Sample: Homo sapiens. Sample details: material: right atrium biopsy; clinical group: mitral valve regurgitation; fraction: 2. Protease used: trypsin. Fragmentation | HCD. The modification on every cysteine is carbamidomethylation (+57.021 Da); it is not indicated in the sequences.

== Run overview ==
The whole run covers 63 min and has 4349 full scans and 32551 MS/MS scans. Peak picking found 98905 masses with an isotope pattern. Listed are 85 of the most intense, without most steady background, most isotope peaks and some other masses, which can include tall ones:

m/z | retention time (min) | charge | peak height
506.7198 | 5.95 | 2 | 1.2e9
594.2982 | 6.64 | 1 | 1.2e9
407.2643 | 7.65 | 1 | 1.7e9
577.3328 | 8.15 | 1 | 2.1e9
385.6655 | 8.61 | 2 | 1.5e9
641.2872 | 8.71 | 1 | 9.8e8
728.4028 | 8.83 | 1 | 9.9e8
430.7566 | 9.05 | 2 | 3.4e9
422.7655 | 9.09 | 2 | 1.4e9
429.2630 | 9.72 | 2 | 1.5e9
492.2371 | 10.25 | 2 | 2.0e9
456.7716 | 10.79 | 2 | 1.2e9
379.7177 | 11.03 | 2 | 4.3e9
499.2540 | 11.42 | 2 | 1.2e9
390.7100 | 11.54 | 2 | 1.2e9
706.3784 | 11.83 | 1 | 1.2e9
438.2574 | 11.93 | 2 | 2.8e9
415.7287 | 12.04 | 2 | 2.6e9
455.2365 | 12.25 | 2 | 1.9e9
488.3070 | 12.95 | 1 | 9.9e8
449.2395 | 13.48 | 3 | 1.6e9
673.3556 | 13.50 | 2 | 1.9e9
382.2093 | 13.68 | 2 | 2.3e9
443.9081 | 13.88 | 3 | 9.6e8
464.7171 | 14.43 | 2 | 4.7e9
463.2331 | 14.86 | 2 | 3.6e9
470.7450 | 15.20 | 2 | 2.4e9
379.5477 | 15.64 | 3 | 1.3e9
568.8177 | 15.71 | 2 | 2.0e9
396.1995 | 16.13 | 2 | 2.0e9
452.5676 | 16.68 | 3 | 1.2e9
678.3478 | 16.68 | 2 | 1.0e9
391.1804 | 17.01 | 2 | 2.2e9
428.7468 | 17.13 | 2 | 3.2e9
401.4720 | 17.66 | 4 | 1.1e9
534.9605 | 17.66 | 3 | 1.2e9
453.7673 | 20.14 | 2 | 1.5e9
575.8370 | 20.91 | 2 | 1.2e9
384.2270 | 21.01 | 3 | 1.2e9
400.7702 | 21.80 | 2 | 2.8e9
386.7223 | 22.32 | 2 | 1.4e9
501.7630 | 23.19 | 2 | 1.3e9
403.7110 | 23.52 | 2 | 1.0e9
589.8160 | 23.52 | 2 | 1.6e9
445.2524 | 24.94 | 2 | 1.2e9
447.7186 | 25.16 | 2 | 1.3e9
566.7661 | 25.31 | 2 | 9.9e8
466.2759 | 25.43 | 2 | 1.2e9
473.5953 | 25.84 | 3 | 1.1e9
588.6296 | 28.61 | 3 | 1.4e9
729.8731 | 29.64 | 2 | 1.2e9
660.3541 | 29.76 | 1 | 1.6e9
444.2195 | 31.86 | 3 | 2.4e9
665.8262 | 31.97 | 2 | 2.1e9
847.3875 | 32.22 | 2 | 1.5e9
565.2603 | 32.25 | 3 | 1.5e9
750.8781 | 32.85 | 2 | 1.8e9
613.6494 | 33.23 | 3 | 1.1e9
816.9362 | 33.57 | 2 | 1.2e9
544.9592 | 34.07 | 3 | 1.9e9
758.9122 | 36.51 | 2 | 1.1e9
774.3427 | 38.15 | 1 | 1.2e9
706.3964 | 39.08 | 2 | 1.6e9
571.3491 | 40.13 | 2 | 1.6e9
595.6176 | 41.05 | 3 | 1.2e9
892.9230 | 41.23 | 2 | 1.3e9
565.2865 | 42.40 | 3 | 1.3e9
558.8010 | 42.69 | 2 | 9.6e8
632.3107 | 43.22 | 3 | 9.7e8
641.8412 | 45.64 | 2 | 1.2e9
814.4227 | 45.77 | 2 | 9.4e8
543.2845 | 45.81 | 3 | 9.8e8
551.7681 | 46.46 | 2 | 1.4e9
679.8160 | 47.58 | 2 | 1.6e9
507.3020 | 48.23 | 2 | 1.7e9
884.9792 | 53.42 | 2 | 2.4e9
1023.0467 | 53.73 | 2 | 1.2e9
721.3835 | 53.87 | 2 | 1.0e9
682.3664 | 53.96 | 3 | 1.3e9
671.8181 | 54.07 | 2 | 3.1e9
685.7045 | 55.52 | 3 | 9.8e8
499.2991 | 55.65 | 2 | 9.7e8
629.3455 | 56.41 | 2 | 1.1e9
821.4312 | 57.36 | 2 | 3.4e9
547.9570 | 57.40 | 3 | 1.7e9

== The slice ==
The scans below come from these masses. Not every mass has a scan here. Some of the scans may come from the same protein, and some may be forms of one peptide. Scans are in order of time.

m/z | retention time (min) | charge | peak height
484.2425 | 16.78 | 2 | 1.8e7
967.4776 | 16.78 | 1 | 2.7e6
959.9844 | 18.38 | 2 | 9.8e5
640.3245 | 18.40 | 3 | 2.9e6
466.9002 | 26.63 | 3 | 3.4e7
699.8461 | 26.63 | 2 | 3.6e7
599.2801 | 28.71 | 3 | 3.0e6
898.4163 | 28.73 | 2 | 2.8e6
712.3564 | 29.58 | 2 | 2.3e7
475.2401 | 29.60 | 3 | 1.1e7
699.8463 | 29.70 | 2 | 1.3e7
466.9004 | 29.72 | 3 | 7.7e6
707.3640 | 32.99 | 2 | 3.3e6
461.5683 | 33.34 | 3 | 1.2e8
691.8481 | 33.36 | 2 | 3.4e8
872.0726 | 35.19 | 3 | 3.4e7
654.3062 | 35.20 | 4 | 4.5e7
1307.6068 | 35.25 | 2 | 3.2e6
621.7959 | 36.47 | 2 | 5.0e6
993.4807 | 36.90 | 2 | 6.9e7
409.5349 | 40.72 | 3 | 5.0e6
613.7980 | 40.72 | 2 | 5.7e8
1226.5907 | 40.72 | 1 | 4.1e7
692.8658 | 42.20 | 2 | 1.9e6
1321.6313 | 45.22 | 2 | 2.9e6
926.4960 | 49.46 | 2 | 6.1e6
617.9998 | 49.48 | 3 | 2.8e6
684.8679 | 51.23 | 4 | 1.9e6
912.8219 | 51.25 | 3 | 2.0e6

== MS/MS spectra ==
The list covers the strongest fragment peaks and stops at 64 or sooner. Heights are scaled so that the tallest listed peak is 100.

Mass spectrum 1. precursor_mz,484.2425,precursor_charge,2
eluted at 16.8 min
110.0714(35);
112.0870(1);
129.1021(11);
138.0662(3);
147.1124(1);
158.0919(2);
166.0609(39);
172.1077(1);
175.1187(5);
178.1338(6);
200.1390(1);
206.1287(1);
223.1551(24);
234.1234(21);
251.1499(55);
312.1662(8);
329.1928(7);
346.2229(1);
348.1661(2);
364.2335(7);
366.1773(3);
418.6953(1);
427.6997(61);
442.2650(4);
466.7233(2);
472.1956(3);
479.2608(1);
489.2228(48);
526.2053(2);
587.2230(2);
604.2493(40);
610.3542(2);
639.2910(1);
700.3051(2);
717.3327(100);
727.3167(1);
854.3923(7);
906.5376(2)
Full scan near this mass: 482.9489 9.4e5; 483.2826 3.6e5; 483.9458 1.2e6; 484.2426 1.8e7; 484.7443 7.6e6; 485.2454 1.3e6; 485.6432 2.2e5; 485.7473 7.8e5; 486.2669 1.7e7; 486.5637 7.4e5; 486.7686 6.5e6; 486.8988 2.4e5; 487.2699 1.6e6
Proposed peptide: IHLDCPGR
Confidence: confident
Annotation: H immonium (110.0714), R-NH3 immonium (112.0870), y1-NH3 (158.0919), y1 (175.1187), a2 (223.1551), b2 (251.1499), y3-NH3 (312.1662), y3 (329.1928), b3-H2O (346.2229), b3 (364.2335), int HLD (366.1773), y7-H2O++ (418.6953), y7++ (427.6997), y4-NH3 (472.1956), b4 (479.2608), y4 (489.2228), int HLDC (526.2053), y5-NH3 (587.2230), y5 (604.2493), b5 (639.2910), y6-NH3 (700.3051), y6 (717.3327), y7 (854.3923)

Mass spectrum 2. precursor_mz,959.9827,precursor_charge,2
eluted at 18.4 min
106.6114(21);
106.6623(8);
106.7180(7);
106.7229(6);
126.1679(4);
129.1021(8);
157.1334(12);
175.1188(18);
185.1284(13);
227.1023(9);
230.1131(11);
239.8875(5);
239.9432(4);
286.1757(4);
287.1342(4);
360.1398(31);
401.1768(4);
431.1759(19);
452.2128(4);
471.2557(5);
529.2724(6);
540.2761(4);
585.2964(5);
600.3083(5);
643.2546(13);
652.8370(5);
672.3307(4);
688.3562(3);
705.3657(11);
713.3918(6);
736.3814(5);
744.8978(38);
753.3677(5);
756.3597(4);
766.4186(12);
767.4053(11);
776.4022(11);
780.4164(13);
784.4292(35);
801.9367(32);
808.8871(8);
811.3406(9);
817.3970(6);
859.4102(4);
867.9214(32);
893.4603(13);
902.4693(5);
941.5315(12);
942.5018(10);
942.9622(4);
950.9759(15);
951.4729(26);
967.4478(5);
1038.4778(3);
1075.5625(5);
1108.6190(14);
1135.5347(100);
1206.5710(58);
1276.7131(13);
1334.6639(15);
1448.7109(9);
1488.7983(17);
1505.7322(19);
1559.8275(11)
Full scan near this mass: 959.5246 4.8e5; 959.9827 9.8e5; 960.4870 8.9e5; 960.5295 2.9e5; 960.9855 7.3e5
Proposed peptide: AITQGNKAPARPAPDAPED
Confidence: confident
Annotation: a2 (157.1334), b2 (185.1284), int PE (227.1023), int TQ (230.1131), b3 (286.1757), int TQG (287.1342), y3 (360.1398), int TQGN (401.1768), y4 (431.1759), int PAPDA (452.2128), b5 (471.2557), b6 (585.2964), y6 (643.2546), b7 (713.3918), b15-NH3++ (736.3814), b15++ (744.8978), y15++ (753.3677), b8-H2O (766.4186), b8-NH3 (767.4053), b16++ (780.4164), b8 (784.4292), y16-NH3++ (808.8871), y8 (811.3406), y16++ (817.3970), y17-NH3++ (859.4102), y17++ (867.9214), b18++ (893.4603), prec-H2O++ (950.9759), prec-NH3++ (951.4729), y9 (967.4478), y10 (1038.4778), b11 (1108.6190), y11 (1135.5347), y12 (1206.5710), b13 (1276.7131), y13 (1334.6639), y14 (1448.7109), b15 (1488.7983), y15 (1505.7322), b16 (1559.8275)

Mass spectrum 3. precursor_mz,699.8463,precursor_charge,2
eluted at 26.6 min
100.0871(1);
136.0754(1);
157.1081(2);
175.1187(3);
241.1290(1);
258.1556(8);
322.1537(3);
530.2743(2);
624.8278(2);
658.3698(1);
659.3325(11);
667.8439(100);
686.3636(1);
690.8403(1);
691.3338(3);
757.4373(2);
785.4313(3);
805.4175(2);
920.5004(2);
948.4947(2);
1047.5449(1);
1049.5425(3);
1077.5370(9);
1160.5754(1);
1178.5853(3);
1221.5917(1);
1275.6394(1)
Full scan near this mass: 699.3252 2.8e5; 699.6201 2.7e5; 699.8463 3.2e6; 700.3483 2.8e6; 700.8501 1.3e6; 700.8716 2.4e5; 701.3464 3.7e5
Proposed peptide: RMIEGVVYEM[+15.9949]R
Confidence: confident
Annotation: Y immonium (136.0754), y1-H2O (157.1081), y1 (175.1187), y2-CH4SO (258.1556), y2 (322.1537), b4 (530.2743), a6 (658.3698), prec-CH4SO++ (667.8439), b6 (686.3636), prec-H2O++ (690.8403), prec-NH3++ (691.3338), a7 (757.4373), b7 (785.4313), y7-CH4SO (805.4175), a8 (920.5004), b8 (948.4947), y9-CH4SO (1047.5449), a9 (1049.5425), b9 (1077.5370), b10-CH4SO (1160.5754), y10-CH4SO (1178.5853)

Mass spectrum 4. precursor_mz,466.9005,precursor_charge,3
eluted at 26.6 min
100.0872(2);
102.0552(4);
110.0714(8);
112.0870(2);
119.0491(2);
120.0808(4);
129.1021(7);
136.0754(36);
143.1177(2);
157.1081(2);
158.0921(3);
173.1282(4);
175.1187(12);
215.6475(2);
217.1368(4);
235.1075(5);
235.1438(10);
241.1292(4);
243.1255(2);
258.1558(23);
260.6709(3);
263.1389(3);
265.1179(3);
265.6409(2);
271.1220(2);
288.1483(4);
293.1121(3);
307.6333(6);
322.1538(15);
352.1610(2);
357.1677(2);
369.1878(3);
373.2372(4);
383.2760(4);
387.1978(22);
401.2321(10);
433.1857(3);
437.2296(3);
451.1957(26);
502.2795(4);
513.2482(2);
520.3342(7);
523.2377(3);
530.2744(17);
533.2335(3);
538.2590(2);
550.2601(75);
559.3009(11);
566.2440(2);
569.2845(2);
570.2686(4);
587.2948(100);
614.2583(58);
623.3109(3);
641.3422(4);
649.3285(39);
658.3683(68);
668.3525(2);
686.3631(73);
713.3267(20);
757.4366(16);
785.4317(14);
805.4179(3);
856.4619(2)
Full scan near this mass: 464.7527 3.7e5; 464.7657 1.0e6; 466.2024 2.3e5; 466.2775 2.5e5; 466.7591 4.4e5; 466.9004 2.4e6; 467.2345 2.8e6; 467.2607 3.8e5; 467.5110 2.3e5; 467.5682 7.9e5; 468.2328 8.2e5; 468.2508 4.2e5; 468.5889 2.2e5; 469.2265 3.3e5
The same neutral mass as scan 3, at another charge and at about the same time. Shared peaks include scan 3's b4, b6, b7, y1 and y2.
Proposed peptide: RMIEGVVYEM[+15.9949]R
Confidence: confident
Annotation: E immonium (102.0552), R-NH3 immonium (112.0870), Y immonium (136.0754), y1-H2O (157.1081), y1-NH3 (158.0921), y1 (175.1187), int VY-CO (235.1438), y2-CH4SO (258.1558), int VY (263.1389), int YE-CO (265.1179), b4++ (265.6409), b2-NH3 (271.1220), b2 (288.1483), int YE (293.1121), y4++ (307.6333), y2 (322.1538), y5++ (357.1677), a3 (373.2372), y3-CH4SO (387.1978), b3 (401.2321), y3-H2O (433.1857), y3 (451.1957), a4 (502.2795), b4-NH3 (513.2482), b4 (530.2744), y4-CH4SO (550.2601), a5 (559.3009), b5-H2O (569.2845), b5-NH3 (570.2686), b5 (587.2948), y4 (614.2583), y5-CH4SO (649.3285), a6 (658.3683), b6-H2O (668.3525), b6 (686.3631), y5 (713.3267), a7 (757.4366), b7 (785.4317), y7-CH4SO (805.4179)

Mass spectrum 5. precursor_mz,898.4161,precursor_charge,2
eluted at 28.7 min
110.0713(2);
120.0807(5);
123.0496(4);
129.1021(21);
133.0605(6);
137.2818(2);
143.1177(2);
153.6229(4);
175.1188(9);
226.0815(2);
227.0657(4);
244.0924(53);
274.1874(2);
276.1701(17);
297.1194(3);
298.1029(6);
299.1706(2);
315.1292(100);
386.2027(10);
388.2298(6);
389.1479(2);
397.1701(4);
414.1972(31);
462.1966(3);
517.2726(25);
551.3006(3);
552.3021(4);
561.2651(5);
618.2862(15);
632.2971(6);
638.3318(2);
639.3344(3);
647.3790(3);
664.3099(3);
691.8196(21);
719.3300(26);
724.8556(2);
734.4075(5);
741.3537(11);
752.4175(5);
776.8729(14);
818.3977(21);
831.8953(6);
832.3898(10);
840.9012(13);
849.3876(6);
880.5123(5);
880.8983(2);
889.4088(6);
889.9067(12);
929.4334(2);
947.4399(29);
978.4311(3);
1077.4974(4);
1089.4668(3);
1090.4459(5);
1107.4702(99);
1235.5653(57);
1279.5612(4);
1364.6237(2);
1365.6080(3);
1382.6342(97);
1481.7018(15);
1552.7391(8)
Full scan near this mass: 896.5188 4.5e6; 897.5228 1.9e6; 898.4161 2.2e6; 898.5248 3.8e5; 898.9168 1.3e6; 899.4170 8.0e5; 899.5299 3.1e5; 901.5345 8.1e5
Proposed peptide: DQAVFKCEVSDENVR
Confidence: confident
Annotation: F immonium (120.0807), y1 (175.1188), b2-H2O (226.0815), b2-NH3 (227.0657), b2 (244.0924), y2 (274.1874), int FK (276.1701), b3-H2O (297.1194), b3-NH3 (298.1029), int QAV (299.1706), b3 (315.1292), a4 (386.2027), y3 (388.2298), int CEV (389.1479), b4-NH3 (397.1701), b4 (414.1972), y4 (517.2726), b5 (561.2651), y10++ (618.2862), y5 (632.2971), y11++ (691.8196), y6 (719.3300), y12++ (741.3537), y13++ (776.8729), y7 (818.3977), y14-H2O++ (831.8953), y14-NH3++ (832.3898), y14++ (840.9012), b7 (849.3876), prec-H2O++ (889.4088), prec-NH3++ (889.9067), y8-H2O (929.4334), y8 (947.4399), b8 (978.4311), b9 (1077.4974), y9-H2O (1089.4668), y9-NH3 (1090.4459), y9 (1107.4702), y10 (1235.5653), b11 (1279.5612), y11-H2O (1364.6237), y11-NH3 (1365.6080), y11 (1382.6342), y12 (1481.7018), y13 (1552.7391)

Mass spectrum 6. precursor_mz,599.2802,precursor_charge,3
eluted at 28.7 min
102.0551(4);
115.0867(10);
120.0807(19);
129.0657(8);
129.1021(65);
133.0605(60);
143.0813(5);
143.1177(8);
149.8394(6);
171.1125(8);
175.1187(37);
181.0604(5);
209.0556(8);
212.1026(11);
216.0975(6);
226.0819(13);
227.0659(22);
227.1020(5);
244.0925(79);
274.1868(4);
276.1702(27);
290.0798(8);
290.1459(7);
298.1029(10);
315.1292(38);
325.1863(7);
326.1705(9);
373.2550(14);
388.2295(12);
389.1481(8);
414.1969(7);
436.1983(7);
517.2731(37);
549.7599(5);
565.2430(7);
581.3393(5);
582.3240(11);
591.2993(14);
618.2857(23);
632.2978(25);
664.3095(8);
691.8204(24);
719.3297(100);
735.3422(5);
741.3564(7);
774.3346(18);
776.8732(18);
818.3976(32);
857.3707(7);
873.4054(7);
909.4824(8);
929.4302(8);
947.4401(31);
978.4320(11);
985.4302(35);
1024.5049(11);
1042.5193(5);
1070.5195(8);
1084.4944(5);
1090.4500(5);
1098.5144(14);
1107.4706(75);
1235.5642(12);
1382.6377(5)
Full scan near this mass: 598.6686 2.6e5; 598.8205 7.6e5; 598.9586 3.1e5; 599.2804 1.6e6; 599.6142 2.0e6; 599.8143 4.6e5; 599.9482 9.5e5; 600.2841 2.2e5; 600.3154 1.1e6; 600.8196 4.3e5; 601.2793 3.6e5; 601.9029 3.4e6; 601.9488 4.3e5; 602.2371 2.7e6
Same neutral mass as scan 5, in a different charge state and at about the same time. The peaks in common include scan 5's y8, y9, y10, y10++, y11, y11++, y12++ and y13++.
Proposed peptide: DQAVFKCEVSDENVR
Confidence: confident
Annotation: E immonium (102.0551), F immonium (120.0807), int AV-CO (143.1177), int AV (171.1125), y1 (175.1187), a2 (216.0975), b2-H2O (226.0819), b2-NH3 (227.0659), b2 (244.0925), y2 (274.1868), int FK (276.1702), int CE (290.0798), b3-NH3 (298.1029), b3 (315.1292), y3 (388.2295), int CEV (389.1481), b4 (414.1969), int FKC (436.1983), y4 (517.2731), int FKCE (565.2430), y10++ (618.2857), y5 (632.2978), y11++ (691.8204), y6 (719.3297), y12++ (741.3564), y13++ (776.8732), y7 (818.3976), y8-H2O (929.4302), y8 (947.4401), b8 (978.4320), y9-NH3 (1090.4500), y9 (1107.4706), y10 (1235.5642), y11 (1382.6377)

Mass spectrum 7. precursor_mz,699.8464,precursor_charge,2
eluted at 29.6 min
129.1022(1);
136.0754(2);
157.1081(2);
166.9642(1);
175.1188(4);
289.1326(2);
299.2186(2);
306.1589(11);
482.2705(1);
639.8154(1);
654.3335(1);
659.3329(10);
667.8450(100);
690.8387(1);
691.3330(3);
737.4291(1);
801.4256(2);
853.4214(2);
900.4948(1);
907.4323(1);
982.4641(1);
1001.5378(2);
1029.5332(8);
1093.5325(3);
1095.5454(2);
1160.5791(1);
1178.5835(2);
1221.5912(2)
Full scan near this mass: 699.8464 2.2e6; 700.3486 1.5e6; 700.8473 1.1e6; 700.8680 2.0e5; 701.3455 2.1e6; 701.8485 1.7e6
Proposed peptide: RM[+15.9949]IEGVVYEMR
Confidence: confident
Annotation: Y immonium (136.0754), y1-H2O (157.1081), y1 (175.1188), y2-NH3 (289.1326), y2 (306.1589), b4-CH4SO (482.2705), prec-CH4SO++ (667.8450), prec-H2O++ (690.8387), prec-NH3++ (691.3330), b7-CH4SO (737.4291), b7 (801.4256), y7 (853.4214), b8-CH4SO (900.4948), y8 (982.4641), b9-CH4SO (1029.5332), b9 (1093.5325), y9 (1095.5454), b10-CH4SO (1160.5791), y10-CH4SO (1178.5835)

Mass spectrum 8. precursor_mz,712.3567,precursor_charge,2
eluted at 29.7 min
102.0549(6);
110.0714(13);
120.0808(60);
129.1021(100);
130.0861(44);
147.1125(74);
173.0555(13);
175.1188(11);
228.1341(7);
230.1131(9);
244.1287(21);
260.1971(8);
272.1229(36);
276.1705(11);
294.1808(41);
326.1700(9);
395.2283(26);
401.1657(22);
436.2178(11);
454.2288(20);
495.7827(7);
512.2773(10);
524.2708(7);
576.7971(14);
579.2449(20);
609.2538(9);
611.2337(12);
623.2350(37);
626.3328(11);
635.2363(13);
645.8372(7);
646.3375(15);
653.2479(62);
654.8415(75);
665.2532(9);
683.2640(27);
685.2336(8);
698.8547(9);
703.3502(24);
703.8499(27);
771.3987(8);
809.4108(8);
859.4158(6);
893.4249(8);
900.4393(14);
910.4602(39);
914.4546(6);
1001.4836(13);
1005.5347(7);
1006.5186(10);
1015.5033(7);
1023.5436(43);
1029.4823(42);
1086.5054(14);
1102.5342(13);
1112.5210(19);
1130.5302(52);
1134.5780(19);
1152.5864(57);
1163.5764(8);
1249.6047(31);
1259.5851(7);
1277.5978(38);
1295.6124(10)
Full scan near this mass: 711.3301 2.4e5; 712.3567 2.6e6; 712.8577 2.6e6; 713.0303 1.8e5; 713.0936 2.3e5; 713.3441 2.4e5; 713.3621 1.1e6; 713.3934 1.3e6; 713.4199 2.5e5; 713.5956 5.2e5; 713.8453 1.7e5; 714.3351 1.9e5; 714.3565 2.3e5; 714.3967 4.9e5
Proposed peptide: DGVELTREETFK
Confidence: confident
Annotation: E immonium (102.0549), F immonium (120.0808), y1-H2O (129.1021), y1-NH3 (130.0861), y1 (147.1125), b2 (173.0555), a3 (244.1287), b3 (272.1229), y2-H2O (276.1705), y2 (294.1808), y3 (395.2283), b4 (401.1657), y8++ (512.2773), y4 (524.2708), y9++ (576.7971), y10++ (626.3328), y11-H2O++ (645.8372), y11++ (654.8415), prec-H2O++ (703.3502), prec-H2O++ isotope (703.8499), b7 (771.3987), y6 (809.4108), b8 (900.4393), y7 (910.4602), a9 (1001.4836), y8-H2O (1005.5347), y8-NH3 (1006.5186), y8 (1023.5436), b9 (1029.4823), a10 (1102.5342), b10-H2O (1112.5210), b10 (1130.5302), y9-H2O (1134.5780), y9 (1152.5864), a11 (1249.6047), b11-H2O (1259.5851), b11 (1277.5978)

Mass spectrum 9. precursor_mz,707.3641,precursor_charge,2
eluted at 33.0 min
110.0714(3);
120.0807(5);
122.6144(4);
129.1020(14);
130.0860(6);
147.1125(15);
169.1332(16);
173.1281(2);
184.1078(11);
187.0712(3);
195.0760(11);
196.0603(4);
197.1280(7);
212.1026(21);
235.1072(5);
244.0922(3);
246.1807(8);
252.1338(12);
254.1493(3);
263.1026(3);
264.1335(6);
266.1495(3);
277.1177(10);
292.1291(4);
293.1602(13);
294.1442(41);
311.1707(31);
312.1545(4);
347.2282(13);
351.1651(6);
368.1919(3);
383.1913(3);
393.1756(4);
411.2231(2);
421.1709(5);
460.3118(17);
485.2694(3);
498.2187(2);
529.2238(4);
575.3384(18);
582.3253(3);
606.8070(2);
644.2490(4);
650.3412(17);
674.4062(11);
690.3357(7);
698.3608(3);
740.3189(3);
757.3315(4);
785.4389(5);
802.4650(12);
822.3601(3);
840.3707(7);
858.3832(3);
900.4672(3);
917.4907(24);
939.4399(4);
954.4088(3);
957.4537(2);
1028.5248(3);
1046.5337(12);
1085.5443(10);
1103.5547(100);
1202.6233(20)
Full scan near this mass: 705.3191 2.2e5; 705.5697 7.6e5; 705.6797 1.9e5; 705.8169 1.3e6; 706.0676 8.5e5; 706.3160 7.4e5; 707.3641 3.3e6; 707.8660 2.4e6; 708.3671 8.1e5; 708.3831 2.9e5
Proposed peptide: NPVGEDQVN[+0.9840]LTVK
Confidence: confident
Annotation: y1-H2O (129.1020), y1-NH3 (130.0860), y1 (147.1125), int PV-CO (169.1332), a2 (184.1078), int GE (187.0712), b2-NH3 (195.0760), int PV (197.1280), b2 (212.1026), int DQ (244.0922), y2 (246.1807), int PVG (254.1493), b3-H2O (293.1602), b3-NH3 (294.1442), b3 (311.1707), y3 (347.2282), b4-NH3 (351.1651), b4 (368.1919), int PVGE (383.1913), y4 (460.3118), int PVGED (498.2187), y5 (575.3384), y12++ (650.3412), y6 (674.4062), prec-H2O++ (698.3608), b7 (740.3189), y7-NH3 (785.4389), y7 (802.4650), b8-NH3 (822.3601), y8-NH3 (900.4672), y8 (917.4907), b9 (954.4088), y9-H2O (1028.5248), y9 (1046.5337), y10-H2O (1085.5443), y10 (1103.5547), y11 (1202.6233)

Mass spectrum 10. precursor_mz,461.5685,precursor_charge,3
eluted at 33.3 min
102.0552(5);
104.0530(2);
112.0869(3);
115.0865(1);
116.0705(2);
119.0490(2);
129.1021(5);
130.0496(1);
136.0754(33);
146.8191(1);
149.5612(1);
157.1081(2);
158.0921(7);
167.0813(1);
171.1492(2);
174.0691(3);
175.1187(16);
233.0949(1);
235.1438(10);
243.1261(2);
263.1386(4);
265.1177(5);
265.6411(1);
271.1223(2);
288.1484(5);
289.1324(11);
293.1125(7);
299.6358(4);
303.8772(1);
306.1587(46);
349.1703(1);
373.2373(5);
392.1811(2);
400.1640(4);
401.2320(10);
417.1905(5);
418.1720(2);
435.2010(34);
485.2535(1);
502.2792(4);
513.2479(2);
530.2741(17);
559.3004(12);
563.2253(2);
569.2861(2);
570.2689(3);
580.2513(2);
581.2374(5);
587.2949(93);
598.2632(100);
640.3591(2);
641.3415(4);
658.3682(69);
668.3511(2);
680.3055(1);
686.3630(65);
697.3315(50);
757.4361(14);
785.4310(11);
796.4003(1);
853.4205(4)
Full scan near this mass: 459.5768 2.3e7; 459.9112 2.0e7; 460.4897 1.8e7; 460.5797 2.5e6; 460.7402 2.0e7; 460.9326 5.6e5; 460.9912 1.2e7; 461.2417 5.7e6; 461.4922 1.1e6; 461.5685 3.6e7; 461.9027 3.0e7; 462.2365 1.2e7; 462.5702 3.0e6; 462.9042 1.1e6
Relative to scan 3, this peptide measures about 15.99 Da lighter. Recurring here: scan 3's b4, b6, b7 and y1. Shifted by that mass: scan 3's y2 to 306.1587.
Proposed peptide: RMIEGVVYEMR
Confidence: confident
Annotation: E immonium (102.0552), M immonium (104.0530), R-NH3 immonium (112.0869), Y immonium (136.0754), y1-H2O (157.1081), y1-NH3 (158.0921), y1 (175.1187), int VY-CO (235.1438), int VY (263.1386), int YE-CO (265.1177), b4++ (265.6411), b2-NH3 (271.1223), b2 (288.1484), y2-NH3 (289.1324), int YE (293.1125), y4++ (299.6358), y2 (306.1587), y5++ (349.1703), a3 (373.2373), int VYE (392.1811), b3 (401.2320), y3-H2O (417.1905), y3-NH3 (418.1720), y3 (435.2010), a4 (502.2792), b4-NH3 (513.2479), b4 (530.2741), a5 (559.3004), b5-H2O (569.2861), b5-NH3 (570.2689), y4-H2O (580.2513), y4-NH3 (581.2374), b5 (587.2949), y4 (598.2632), a6 (658.3682), b6-H2O (668.3511), y5-NH3 (680.3055), b6 (686.3630), y5 (697.3315), a7 (757.4361), b7 (785.4310), y6 (796.4003), y7 (853.4205)

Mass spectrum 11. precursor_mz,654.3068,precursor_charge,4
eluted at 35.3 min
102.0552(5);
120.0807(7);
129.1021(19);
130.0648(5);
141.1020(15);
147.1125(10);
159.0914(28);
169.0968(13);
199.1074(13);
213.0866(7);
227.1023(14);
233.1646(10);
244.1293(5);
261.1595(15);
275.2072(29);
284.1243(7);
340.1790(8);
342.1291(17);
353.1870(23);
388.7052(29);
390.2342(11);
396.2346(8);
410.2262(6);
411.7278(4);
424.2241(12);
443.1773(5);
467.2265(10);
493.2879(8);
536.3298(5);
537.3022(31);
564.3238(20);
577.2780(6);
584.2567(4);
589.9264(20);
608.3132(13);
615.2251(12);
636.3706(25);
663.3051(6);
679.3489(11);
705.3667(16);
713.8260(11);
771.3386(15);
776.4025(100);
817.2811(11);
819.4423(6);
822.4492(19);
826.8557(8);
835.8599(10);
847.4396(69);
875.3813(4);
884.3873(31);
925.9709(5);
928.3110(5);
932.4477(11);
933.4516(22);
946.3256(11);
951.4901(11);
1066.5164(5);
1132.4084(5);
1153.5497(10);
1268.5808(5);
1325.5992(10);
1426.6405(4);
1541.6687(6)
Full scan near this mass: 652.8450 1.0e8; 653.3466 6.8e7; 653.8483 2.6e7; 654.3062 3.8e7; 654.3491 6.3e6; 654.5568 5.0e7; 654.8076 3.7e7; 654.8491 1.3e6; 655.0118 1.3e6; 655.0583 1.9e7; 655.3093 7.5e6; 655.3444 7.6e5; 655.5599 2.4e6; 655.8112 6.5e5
Proposed peptide: APARPAPDAPEDTGDSDEWVFDKK
Confidence: confident
Annotation: E immonium (102.0552), F immonium (120.0807), y1-H2O (129.1021), a2 (141.1020), y1 (147.1125), W immonium (159.0914), b2 (169.0968), int PE-CO (199.1074), int PD (213.0866), int PE (227.1023), int DK (244.1293), y2 (275.2072), int APD (284.1243), int PED (342.1291), b8++ (388.7052), y3 (390.2342), b4 (396.2346), y6++ (411.7278), b9++ (424.2241), int PEDT (443.1773), b5 (493.2879), a6 (536.3298), y4 (537.3022), b6 (564.3238), y9++ (577.2780), y15+++ (589.9264), int PEDTGD (615.2251), y5 (636.3706), y11++ (663.3051), y12++ (713.8260), y13++ (771.3386), b8 (776.4025), a9 (819.4423), y6 (822.4492), y14-H2O++ (826.8557), y14++ (835.8599), b9 (847.4396), y15-H2O++ (875.3813), y15++ (884.3873), y7 (951.4901), y8 (1066.5164), y9 (1153.5497), y10 (1268.5808), y11 (1325.5992), y12 (1426.6405), y13 (1541.6687)

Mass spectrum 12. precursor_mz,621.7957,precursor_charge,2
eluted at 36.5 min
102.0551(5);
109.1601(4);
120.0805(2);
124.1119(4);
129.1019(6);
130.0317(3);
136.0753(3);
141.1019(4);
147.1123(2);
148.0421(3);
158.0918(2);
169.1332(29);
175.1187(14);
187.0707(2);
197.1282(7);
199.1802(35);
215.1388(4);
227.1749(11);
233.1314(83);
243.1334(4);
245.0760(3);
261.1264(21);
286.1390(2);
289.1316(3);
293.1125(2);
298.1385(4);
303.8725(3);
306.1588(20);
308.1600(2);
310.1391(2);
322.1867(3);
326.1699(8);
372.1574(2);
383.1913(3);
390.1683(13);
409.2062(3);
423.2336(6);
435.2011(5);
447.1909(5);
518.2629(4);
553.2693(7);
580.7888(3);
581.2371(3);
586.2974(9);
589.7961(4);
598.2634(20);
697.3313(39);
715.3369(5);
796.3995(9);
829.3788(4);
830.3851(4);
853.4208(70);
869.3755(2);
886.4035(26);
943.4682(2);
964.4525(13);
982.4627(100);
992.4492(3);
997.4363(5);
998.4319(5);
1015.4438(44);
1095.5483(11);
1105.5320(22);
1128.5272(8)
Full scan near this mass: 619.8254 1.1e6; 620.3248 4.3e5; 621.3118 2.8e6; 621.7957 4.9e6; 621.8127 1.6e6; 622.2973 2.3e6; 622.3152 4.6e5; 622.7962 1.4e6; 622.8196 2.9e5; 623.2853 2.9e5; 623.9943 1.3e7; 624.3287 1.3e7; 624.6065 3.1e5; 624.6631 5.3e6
Against scan 7, this peptide measures about 156.10 Da lighter. The peaks in common include scan 7's y1, y2, y7, y8 and y9.
Proposed peptide: M[+15.9949]IEGVVYEMR
Confidence: confident
Annotation: E immonium (102.0551), Y immonium (136.0753), y1-NH3 (158.0918), y1 (175.1187), int EG (187.0707), b2-CH4SO (197.1282), int IE-CO (215.1388), a2 (233.1314), int IE (243.1334), b2 (261.1264), int EGV (286.1390), y2-NH3 (289.1316), int YE (293.1125), y2 (306.1588), b3-CH4SO (326.1699), b3-H2O (372.1574), b4-CH4SO (383.1913), b3 (390.1683), y3 (435.2011), b4 (447.1909), y4-NH3 (581.2371), prec-CH4SO++ (589.7961), y4 (598.2634), y5 (697.3313), y6 (796.3995), y7 (853.4208), y8-H2O (964.4525), y8 (982.4627), y9 (1095.5483)

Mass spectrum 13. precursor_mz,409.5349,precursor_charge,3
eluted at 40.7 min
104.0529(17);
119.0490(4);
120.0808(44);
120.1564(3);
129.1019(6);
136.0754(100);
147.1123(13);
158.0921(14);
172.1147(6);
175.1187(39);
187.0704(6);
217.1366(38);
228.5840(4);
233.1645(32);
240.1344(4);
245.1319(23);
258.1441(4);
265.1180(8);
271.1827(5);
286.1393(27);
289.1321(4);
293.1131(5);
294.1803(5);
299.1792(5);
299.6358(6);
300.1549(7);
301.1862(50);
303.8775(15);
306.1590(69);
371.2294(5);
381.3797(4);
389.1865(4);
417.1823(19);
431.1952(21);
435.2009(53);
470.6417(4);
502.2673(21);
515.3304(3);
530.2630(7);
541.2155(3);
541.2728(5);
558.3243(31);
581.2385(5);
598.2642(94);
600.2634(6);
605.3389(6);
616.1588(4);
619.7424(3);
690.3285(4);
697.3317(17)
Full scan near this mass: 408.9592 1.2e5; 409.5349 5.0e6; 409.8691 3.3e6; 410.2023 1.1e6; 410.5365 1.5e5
Compared with scan 12, the neutral mass is about 15.99 Da lighter. Shared peaks include scan 12's y1, y2, y3, y4 and y5. Moved by the same mass: scan 12's b2 to 245.1319, b4 to 431.1952.
Proposed peptide: MIEGVVYEMR
Confidence: confident
Annotation: M immonium (104.0529), Y immonium (136.0754), y1-NH3 (158.0921), y1 (175.1187), int EG (187.0704), a2 (217.1366), b2 (245.1319), int YE-CO (265.1180), int EGV (286.1393), y2-NH3 (289.1321), int YE (293.1131), y4++ (299.6358), int IEG (300.1549), y2 (306.1590), b4 (431.1952), y3 (435.2009), a5 (502.2673), b5 (530.2630), y4-NH3 (581.2385), y4 (598.2642), y5 (697.3317)

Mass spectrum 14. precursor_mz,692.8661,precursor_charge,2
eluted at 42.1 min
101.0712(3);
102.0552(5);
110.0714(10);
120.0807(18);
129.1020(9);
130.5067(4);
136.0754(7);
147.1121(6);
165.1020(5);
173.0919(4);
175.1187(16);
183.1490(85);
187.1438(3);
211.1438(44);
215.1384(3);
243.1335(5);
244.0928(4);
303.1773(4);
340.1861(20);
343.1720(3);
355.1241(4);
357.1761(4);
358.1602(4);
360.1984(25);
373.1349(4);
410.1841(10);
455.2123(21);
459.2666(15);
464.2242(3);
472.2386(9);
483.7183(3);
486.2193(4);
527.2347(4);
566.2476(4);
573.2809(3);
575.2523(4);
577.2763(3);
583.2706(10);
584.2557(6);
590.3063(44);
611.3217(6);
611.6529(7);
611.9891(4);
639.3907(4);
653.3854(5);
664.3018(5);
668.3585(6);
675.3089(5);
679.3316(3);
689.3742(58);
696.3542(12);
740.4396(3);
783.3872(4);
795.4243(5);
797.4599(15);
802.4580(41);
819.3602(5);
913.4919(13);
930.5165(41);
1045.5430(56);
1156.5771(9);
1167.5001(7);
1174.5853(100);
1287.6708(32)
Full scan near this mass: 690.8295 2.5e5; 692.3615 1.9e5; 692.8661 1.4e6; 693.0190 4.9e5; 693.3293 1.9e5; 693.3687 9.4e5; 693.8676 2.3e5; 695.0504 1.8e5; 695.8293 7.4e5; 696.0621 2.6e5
Proposed peptide: PLEDQLVMVGQR
Confidence: confident
Annotation: Q immonium (101.0712), E immonium (102.0552), y1 (175.1187), a2 (183.1490), b2 (211.1438), int LE-CO (215.1384), int LE (243.1335), int DQ (244.0928), y2 (303.1773), b3 (340.1861), y3-NH3 (343.1720), int EDQ-H2O (355.1241), int DQL (357.1761), int LED (358.1602), y3 (360.1984), int EDQ (373.1349), b4 (455.2123), y4 (459.2666), int LEDQ (486.2193), b5-NH3 (566.2476), y5-NH3 (573.2809), b5 (583.2706), y5 (590.3063), a6 (668.3585), b6-NH3 (679.3316), y6 (689.3742), b6 (696.3542), b7 (795.4243), y7 (802.4580), y8-NH3 (913.4919), y8 (930.5165), y9 (1045.5430), y10-H2O (1156.5771), y10 (1174.5853), y11 (1287.6708)

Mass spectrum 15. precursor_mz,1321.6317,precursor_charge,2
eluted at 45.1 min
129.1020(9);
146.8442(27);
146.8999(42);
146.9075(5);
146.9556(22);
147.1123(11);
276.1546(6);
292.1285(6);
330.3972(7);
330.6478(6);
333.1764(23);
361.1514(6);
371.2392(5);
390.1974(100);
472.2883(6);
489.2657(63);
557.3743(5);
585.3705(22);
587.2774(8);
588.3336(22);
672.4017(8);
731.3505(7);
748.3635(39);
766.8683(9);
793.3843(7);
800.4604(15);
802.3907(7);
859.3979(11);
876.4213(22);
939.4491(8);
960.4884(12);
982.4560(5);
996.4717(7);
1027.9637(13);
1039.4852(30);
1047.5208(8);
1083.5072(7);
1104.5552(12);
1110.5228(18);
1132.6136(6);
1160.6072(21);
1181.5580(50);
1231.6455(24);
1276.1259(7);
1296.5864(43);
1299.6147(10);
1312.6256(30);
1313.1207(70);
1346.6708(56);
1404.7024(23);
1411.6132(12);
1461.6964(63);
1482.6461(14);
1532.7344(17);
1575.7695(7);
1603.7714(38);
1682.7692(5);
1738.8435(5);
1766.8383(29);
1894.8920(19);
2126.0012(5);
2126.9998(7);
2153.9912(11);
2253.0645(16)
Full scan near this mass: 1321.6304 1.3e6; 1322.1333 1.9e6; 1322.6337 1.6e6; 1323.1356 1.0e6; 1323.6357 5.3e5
Proposed peptide: RTLTISQCSLADDAAYQCVVGGEK
Confidence: confident
Annotation: y1-H2O (129.1020), y1 (147.1123), y2 (276.1546), int YQ (292.1285), y3 (333.1764), int CSL (361.1514), b3 (371.2392), y4 (390.1974), b4 (472.2883), y5 (489.2657), a5 (557.3743), b5 (585.3705), y6 (588.3336), b6 (672.4017), b13++ (731.3505), y7 (748.3635), b14++ (766.8683), b15-H2O++ (793.3843), b7 (800.4604), b15++ (802.3907), y8-NH3 (859.3979), y8 (876.4213), b8 (960.4884), b18++ (1027.9637), y9 (1039.4852), b9 (1047.5208), y10 (1110.5228), a10 (1132.6136), b10 (1160.6072), y11 (1181.5580), b11 (1231.6455), y12 (1296.5864), prec-H2O++ (1312.6256), prec-NH3++ (1313.1207), b12 (1346.6708), y13 (1411.6132), b13 (1461.6964), y14 (1482.6461), b14 (1532.7344), a15 (1575.7695), b15 (1603.7714), y16 (1682.7692), a16 (1738.8435), b16 (1766.8383), b17 (1894.8920), a19 (2126.0012), a19 isotope (2126.9998), b19 (2153.9912), b20 (2253.0645)

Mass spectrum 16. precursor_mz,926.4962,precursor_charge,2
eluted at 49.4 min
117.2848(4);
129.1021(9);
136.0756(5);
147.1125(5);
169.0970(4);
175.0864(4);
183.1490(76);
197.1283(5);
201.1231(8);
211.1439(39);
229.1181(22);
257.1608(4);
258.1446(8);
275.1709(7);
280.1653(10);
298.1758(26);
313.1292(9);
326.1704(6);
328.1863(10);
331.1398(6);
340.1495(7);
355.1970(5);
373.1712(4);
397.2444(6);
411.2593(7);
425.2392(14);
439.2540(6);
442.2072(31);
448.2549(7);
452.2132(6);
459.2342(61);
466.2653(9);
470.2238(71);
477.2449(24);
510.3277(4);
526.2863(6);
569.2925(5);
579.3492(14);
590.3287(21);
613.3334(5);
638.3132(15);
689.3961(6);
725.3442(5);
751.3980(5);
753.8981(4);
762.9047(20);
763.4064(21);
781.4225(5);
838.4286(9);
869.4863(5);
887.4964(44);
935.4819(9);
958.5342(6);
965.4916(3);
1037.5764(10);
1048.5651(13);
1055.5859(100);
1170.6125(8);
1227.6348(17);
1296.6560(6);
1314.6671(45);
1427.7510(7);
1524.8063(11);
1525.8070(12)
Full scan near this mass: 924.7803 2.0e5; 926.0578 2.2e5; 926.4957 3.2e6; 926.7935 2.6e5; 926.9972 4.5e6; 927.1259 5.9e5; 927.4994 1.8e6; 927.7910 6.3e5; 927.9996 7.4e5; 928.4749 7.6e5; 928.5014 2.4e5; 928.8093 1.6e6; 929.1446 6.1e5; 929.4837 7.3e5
Proposed peptide: LDVPISGDPAPTVIW[+15.9949]QK
Confidence: fairly confident
Annotation: y1-H2O (129.1021), y1 (147.1125), int PA (169.0970), int PI-CO (183.1490), int VP (197.1283), a2 (201.1231), int PI (211.1439), b2 (229.1181), y2-H2O (257.1608), y2-NH3 (258.1446), y2 (275.1709), int PIS-H2O (280.1653), int PIS (298.1758), b3 (328.1863), int W[+15.9949]Q (331.1398), int PISG (355.1970), int ISGD (373.1712), a4 (397.2444), int PTVI (411.2593), b4 (425.2392), y3-H2O (459.2342), int PAPTV (466.2653), int PISGD (470.2238), y3 (477.2449), int PAPTVI (579.3492), y4 (590.3287), int PTVIW[+15.9949] (613.3334), y5 (689.3961), y14-H2O++ (753.8981), y14++ (762.9047), y14++ isotope (763.4064), y7-H2O (869.4863), y7 (887.4964), y8 (958.5342), b10 (965.4916), y9-H2O (1037.5764), y9 (1055.5859), y10 (1170.6125), y11 (1227.6348), y12-H2O (1296.6560), y12 (1314.6671), y13 (1427.7510), y14 (1524.8063), y14 isotope (1525.8070)

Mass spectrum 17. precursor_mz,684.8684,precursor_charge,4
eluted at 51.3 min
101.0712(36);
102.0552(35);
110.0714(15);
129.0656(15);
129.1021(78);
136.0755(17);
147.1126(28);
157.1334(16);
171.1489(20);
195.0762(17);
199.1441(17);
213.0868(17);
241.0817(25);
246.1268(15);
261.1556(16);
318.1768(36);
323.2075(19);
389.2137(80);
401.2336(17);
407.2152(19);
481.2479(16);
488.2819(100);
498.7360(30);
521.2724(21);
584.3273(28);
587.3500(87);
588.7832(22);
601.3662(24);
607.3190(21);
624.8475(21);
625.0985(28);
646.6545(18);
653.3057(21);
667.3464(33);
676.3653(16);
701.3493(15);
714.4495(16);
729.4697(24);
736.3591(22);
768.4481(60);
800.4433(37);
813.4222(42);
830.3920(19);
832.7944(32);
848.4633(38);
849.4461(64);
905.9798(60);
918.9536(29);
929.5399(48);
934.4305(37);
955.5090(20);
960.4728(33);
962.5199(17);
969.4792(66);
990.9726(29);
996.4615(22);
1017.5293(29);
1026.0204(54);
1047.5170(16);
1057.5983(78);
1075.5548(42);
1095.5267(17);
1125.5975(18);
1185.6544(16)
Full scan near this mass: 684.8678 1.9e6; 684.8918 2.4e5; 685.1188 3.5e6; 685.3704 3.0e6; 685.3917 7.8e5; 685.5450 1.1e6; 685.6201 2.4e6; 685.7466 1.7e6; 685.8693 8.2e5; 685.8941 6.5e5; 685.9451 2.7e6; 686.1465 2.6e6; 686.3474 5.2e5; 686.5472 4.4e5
Proposed peptide: [-17.0265]-QEPPKIHLDCPGRIPDTIVVVAGNK
Confidence: confident
Annotation: Q immonium (101.0712), E immonium (102.0552), H immonium (110.0714), int AG (129.0656), y1-H2O (129.1021), y1 (147.1126), int VV-CO (171.1489), int VV (199.1441), a2 (213.0868), b2 (241.0817), y2 (261.1556), y3 (318.1768), int PPK (323.2075), y4 (389.2137), b7++ (407.2152), y5 (488.2819), b9++ (521.2724), y6 (587.3500), y23++++ (624.8475), y23++++ isotope (625.0985), b17+++ (646.6545), b6 (676.3653), y15++ (768.4481), y22+++ (800.4433), b7 (813.4222), y23+++ (832.7944), y16++ (848.4633), y17++ (905.9798), b16++ (918.9536), b17-H2O++ (960.4728), y18++ (962.5199), b17++ (969.4792), b18++ (1026.0204), b19++ (1075.5548)

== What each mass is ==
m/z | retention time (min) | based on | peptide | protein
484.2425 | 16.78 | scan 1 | IHLDCPGR | MYBPC3
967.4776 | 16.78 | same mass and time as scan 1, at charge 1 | IHLDCPGR | MYBPC3
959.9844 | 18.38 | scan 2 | AITQGNKAPARPAPDAPED | MYBPC3
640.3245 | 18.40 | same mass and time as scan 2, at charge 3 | AITQGNKAPARPAPDAPED | MYBPC3
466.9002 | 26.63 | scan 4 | RMIEGVVYEM[+15.9949]R | MYBPC3
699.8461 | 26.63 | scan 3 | RMIEGVVYEM[+15.9949]R | MYBPC3
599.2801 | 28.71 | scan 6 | DQAVFKCEVSDENVR | MYBPC3
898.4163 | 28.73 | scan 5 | DQAVFKCEVSDENVR | MYBPC3
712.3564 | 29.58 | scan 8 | DGVELTREETFK | MYBPC3
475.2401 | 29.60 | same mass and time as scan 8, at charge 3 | DGVELTREETFK | MYBPC3
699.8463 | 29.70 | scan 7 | RM[+15.9949]IEGVVYEMR | MYBPC3
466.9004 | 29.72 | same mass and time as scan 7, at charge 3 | RM[+15.9949]IEGVVYEMR | MYBPC3
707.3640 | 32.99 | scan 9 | NPVGEDQVN[+0.9840]LTVK | MYBPC3
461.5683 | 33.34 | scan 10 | RMIEGVVYEMR | MYBPC3
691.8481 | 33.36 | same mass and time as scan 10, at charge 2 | RMIEGVVYEMR | MYBPC3
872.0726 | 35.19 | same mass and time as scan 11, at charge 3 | APARPAPDAPEDTGDSDEWVFDKK | MYBPC3
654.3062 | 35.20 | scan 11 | APARPAPDAPEDTGDSDEWVFDKK | MYBPC3
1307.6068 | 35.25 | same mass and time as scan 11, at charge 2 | APARPAPDAPEDTGDSDEWVFDKK | MYBPC3
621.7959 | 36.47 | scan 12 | M[+15.9949]IEGVVYEMR | MYBPC3
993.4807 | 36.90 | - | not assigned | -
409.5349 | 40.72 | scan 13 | MIEGVVYEMR | MYBPC3
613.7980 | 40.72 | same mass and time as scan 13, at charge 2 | MIEGVVYEMR | MYBPC3
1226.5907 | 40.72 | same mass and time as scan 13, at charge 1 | MIEGVVYEMR | MYBPC3
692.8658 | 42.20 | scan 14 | PLEDQLVMVGQR | MYBPC3
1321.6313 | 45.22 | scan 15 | RTLTISQCSLADDAAYQCVVGGEK | MYBPC3
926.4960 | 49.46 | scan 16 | LDVPISGDPAPTVIW[+15.9949]QK | MYBPC3
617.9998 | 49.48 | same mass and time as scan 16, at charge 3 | LDVPISGDPAPTVIW[+15.9949]QK | MYBPC3
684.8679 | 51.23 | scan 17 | [-17.0265]-QEPPKIHLDCPGRIPDTIVVVAGNK | MYBPC3
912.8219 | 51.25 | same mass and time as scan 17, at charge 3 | [-17.0265]-QEPPKIHLDCPGRIPDTIVVVAGNK | MYBPC3

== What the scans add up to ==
- Scans 1, 2, 3, 4, 5, 6, 7, 8, 9, 10, 11, 12, 13, 14, 15, 16 and 17: 12 peptides of Myosin-binding protein C, cardiac-type (MYBPC3, Q14896). These scans cover residues 419-442, 459-470, 489-500, 560-574, 642-666, 669-716, 755-767 and 835-845 of its 1274 residues.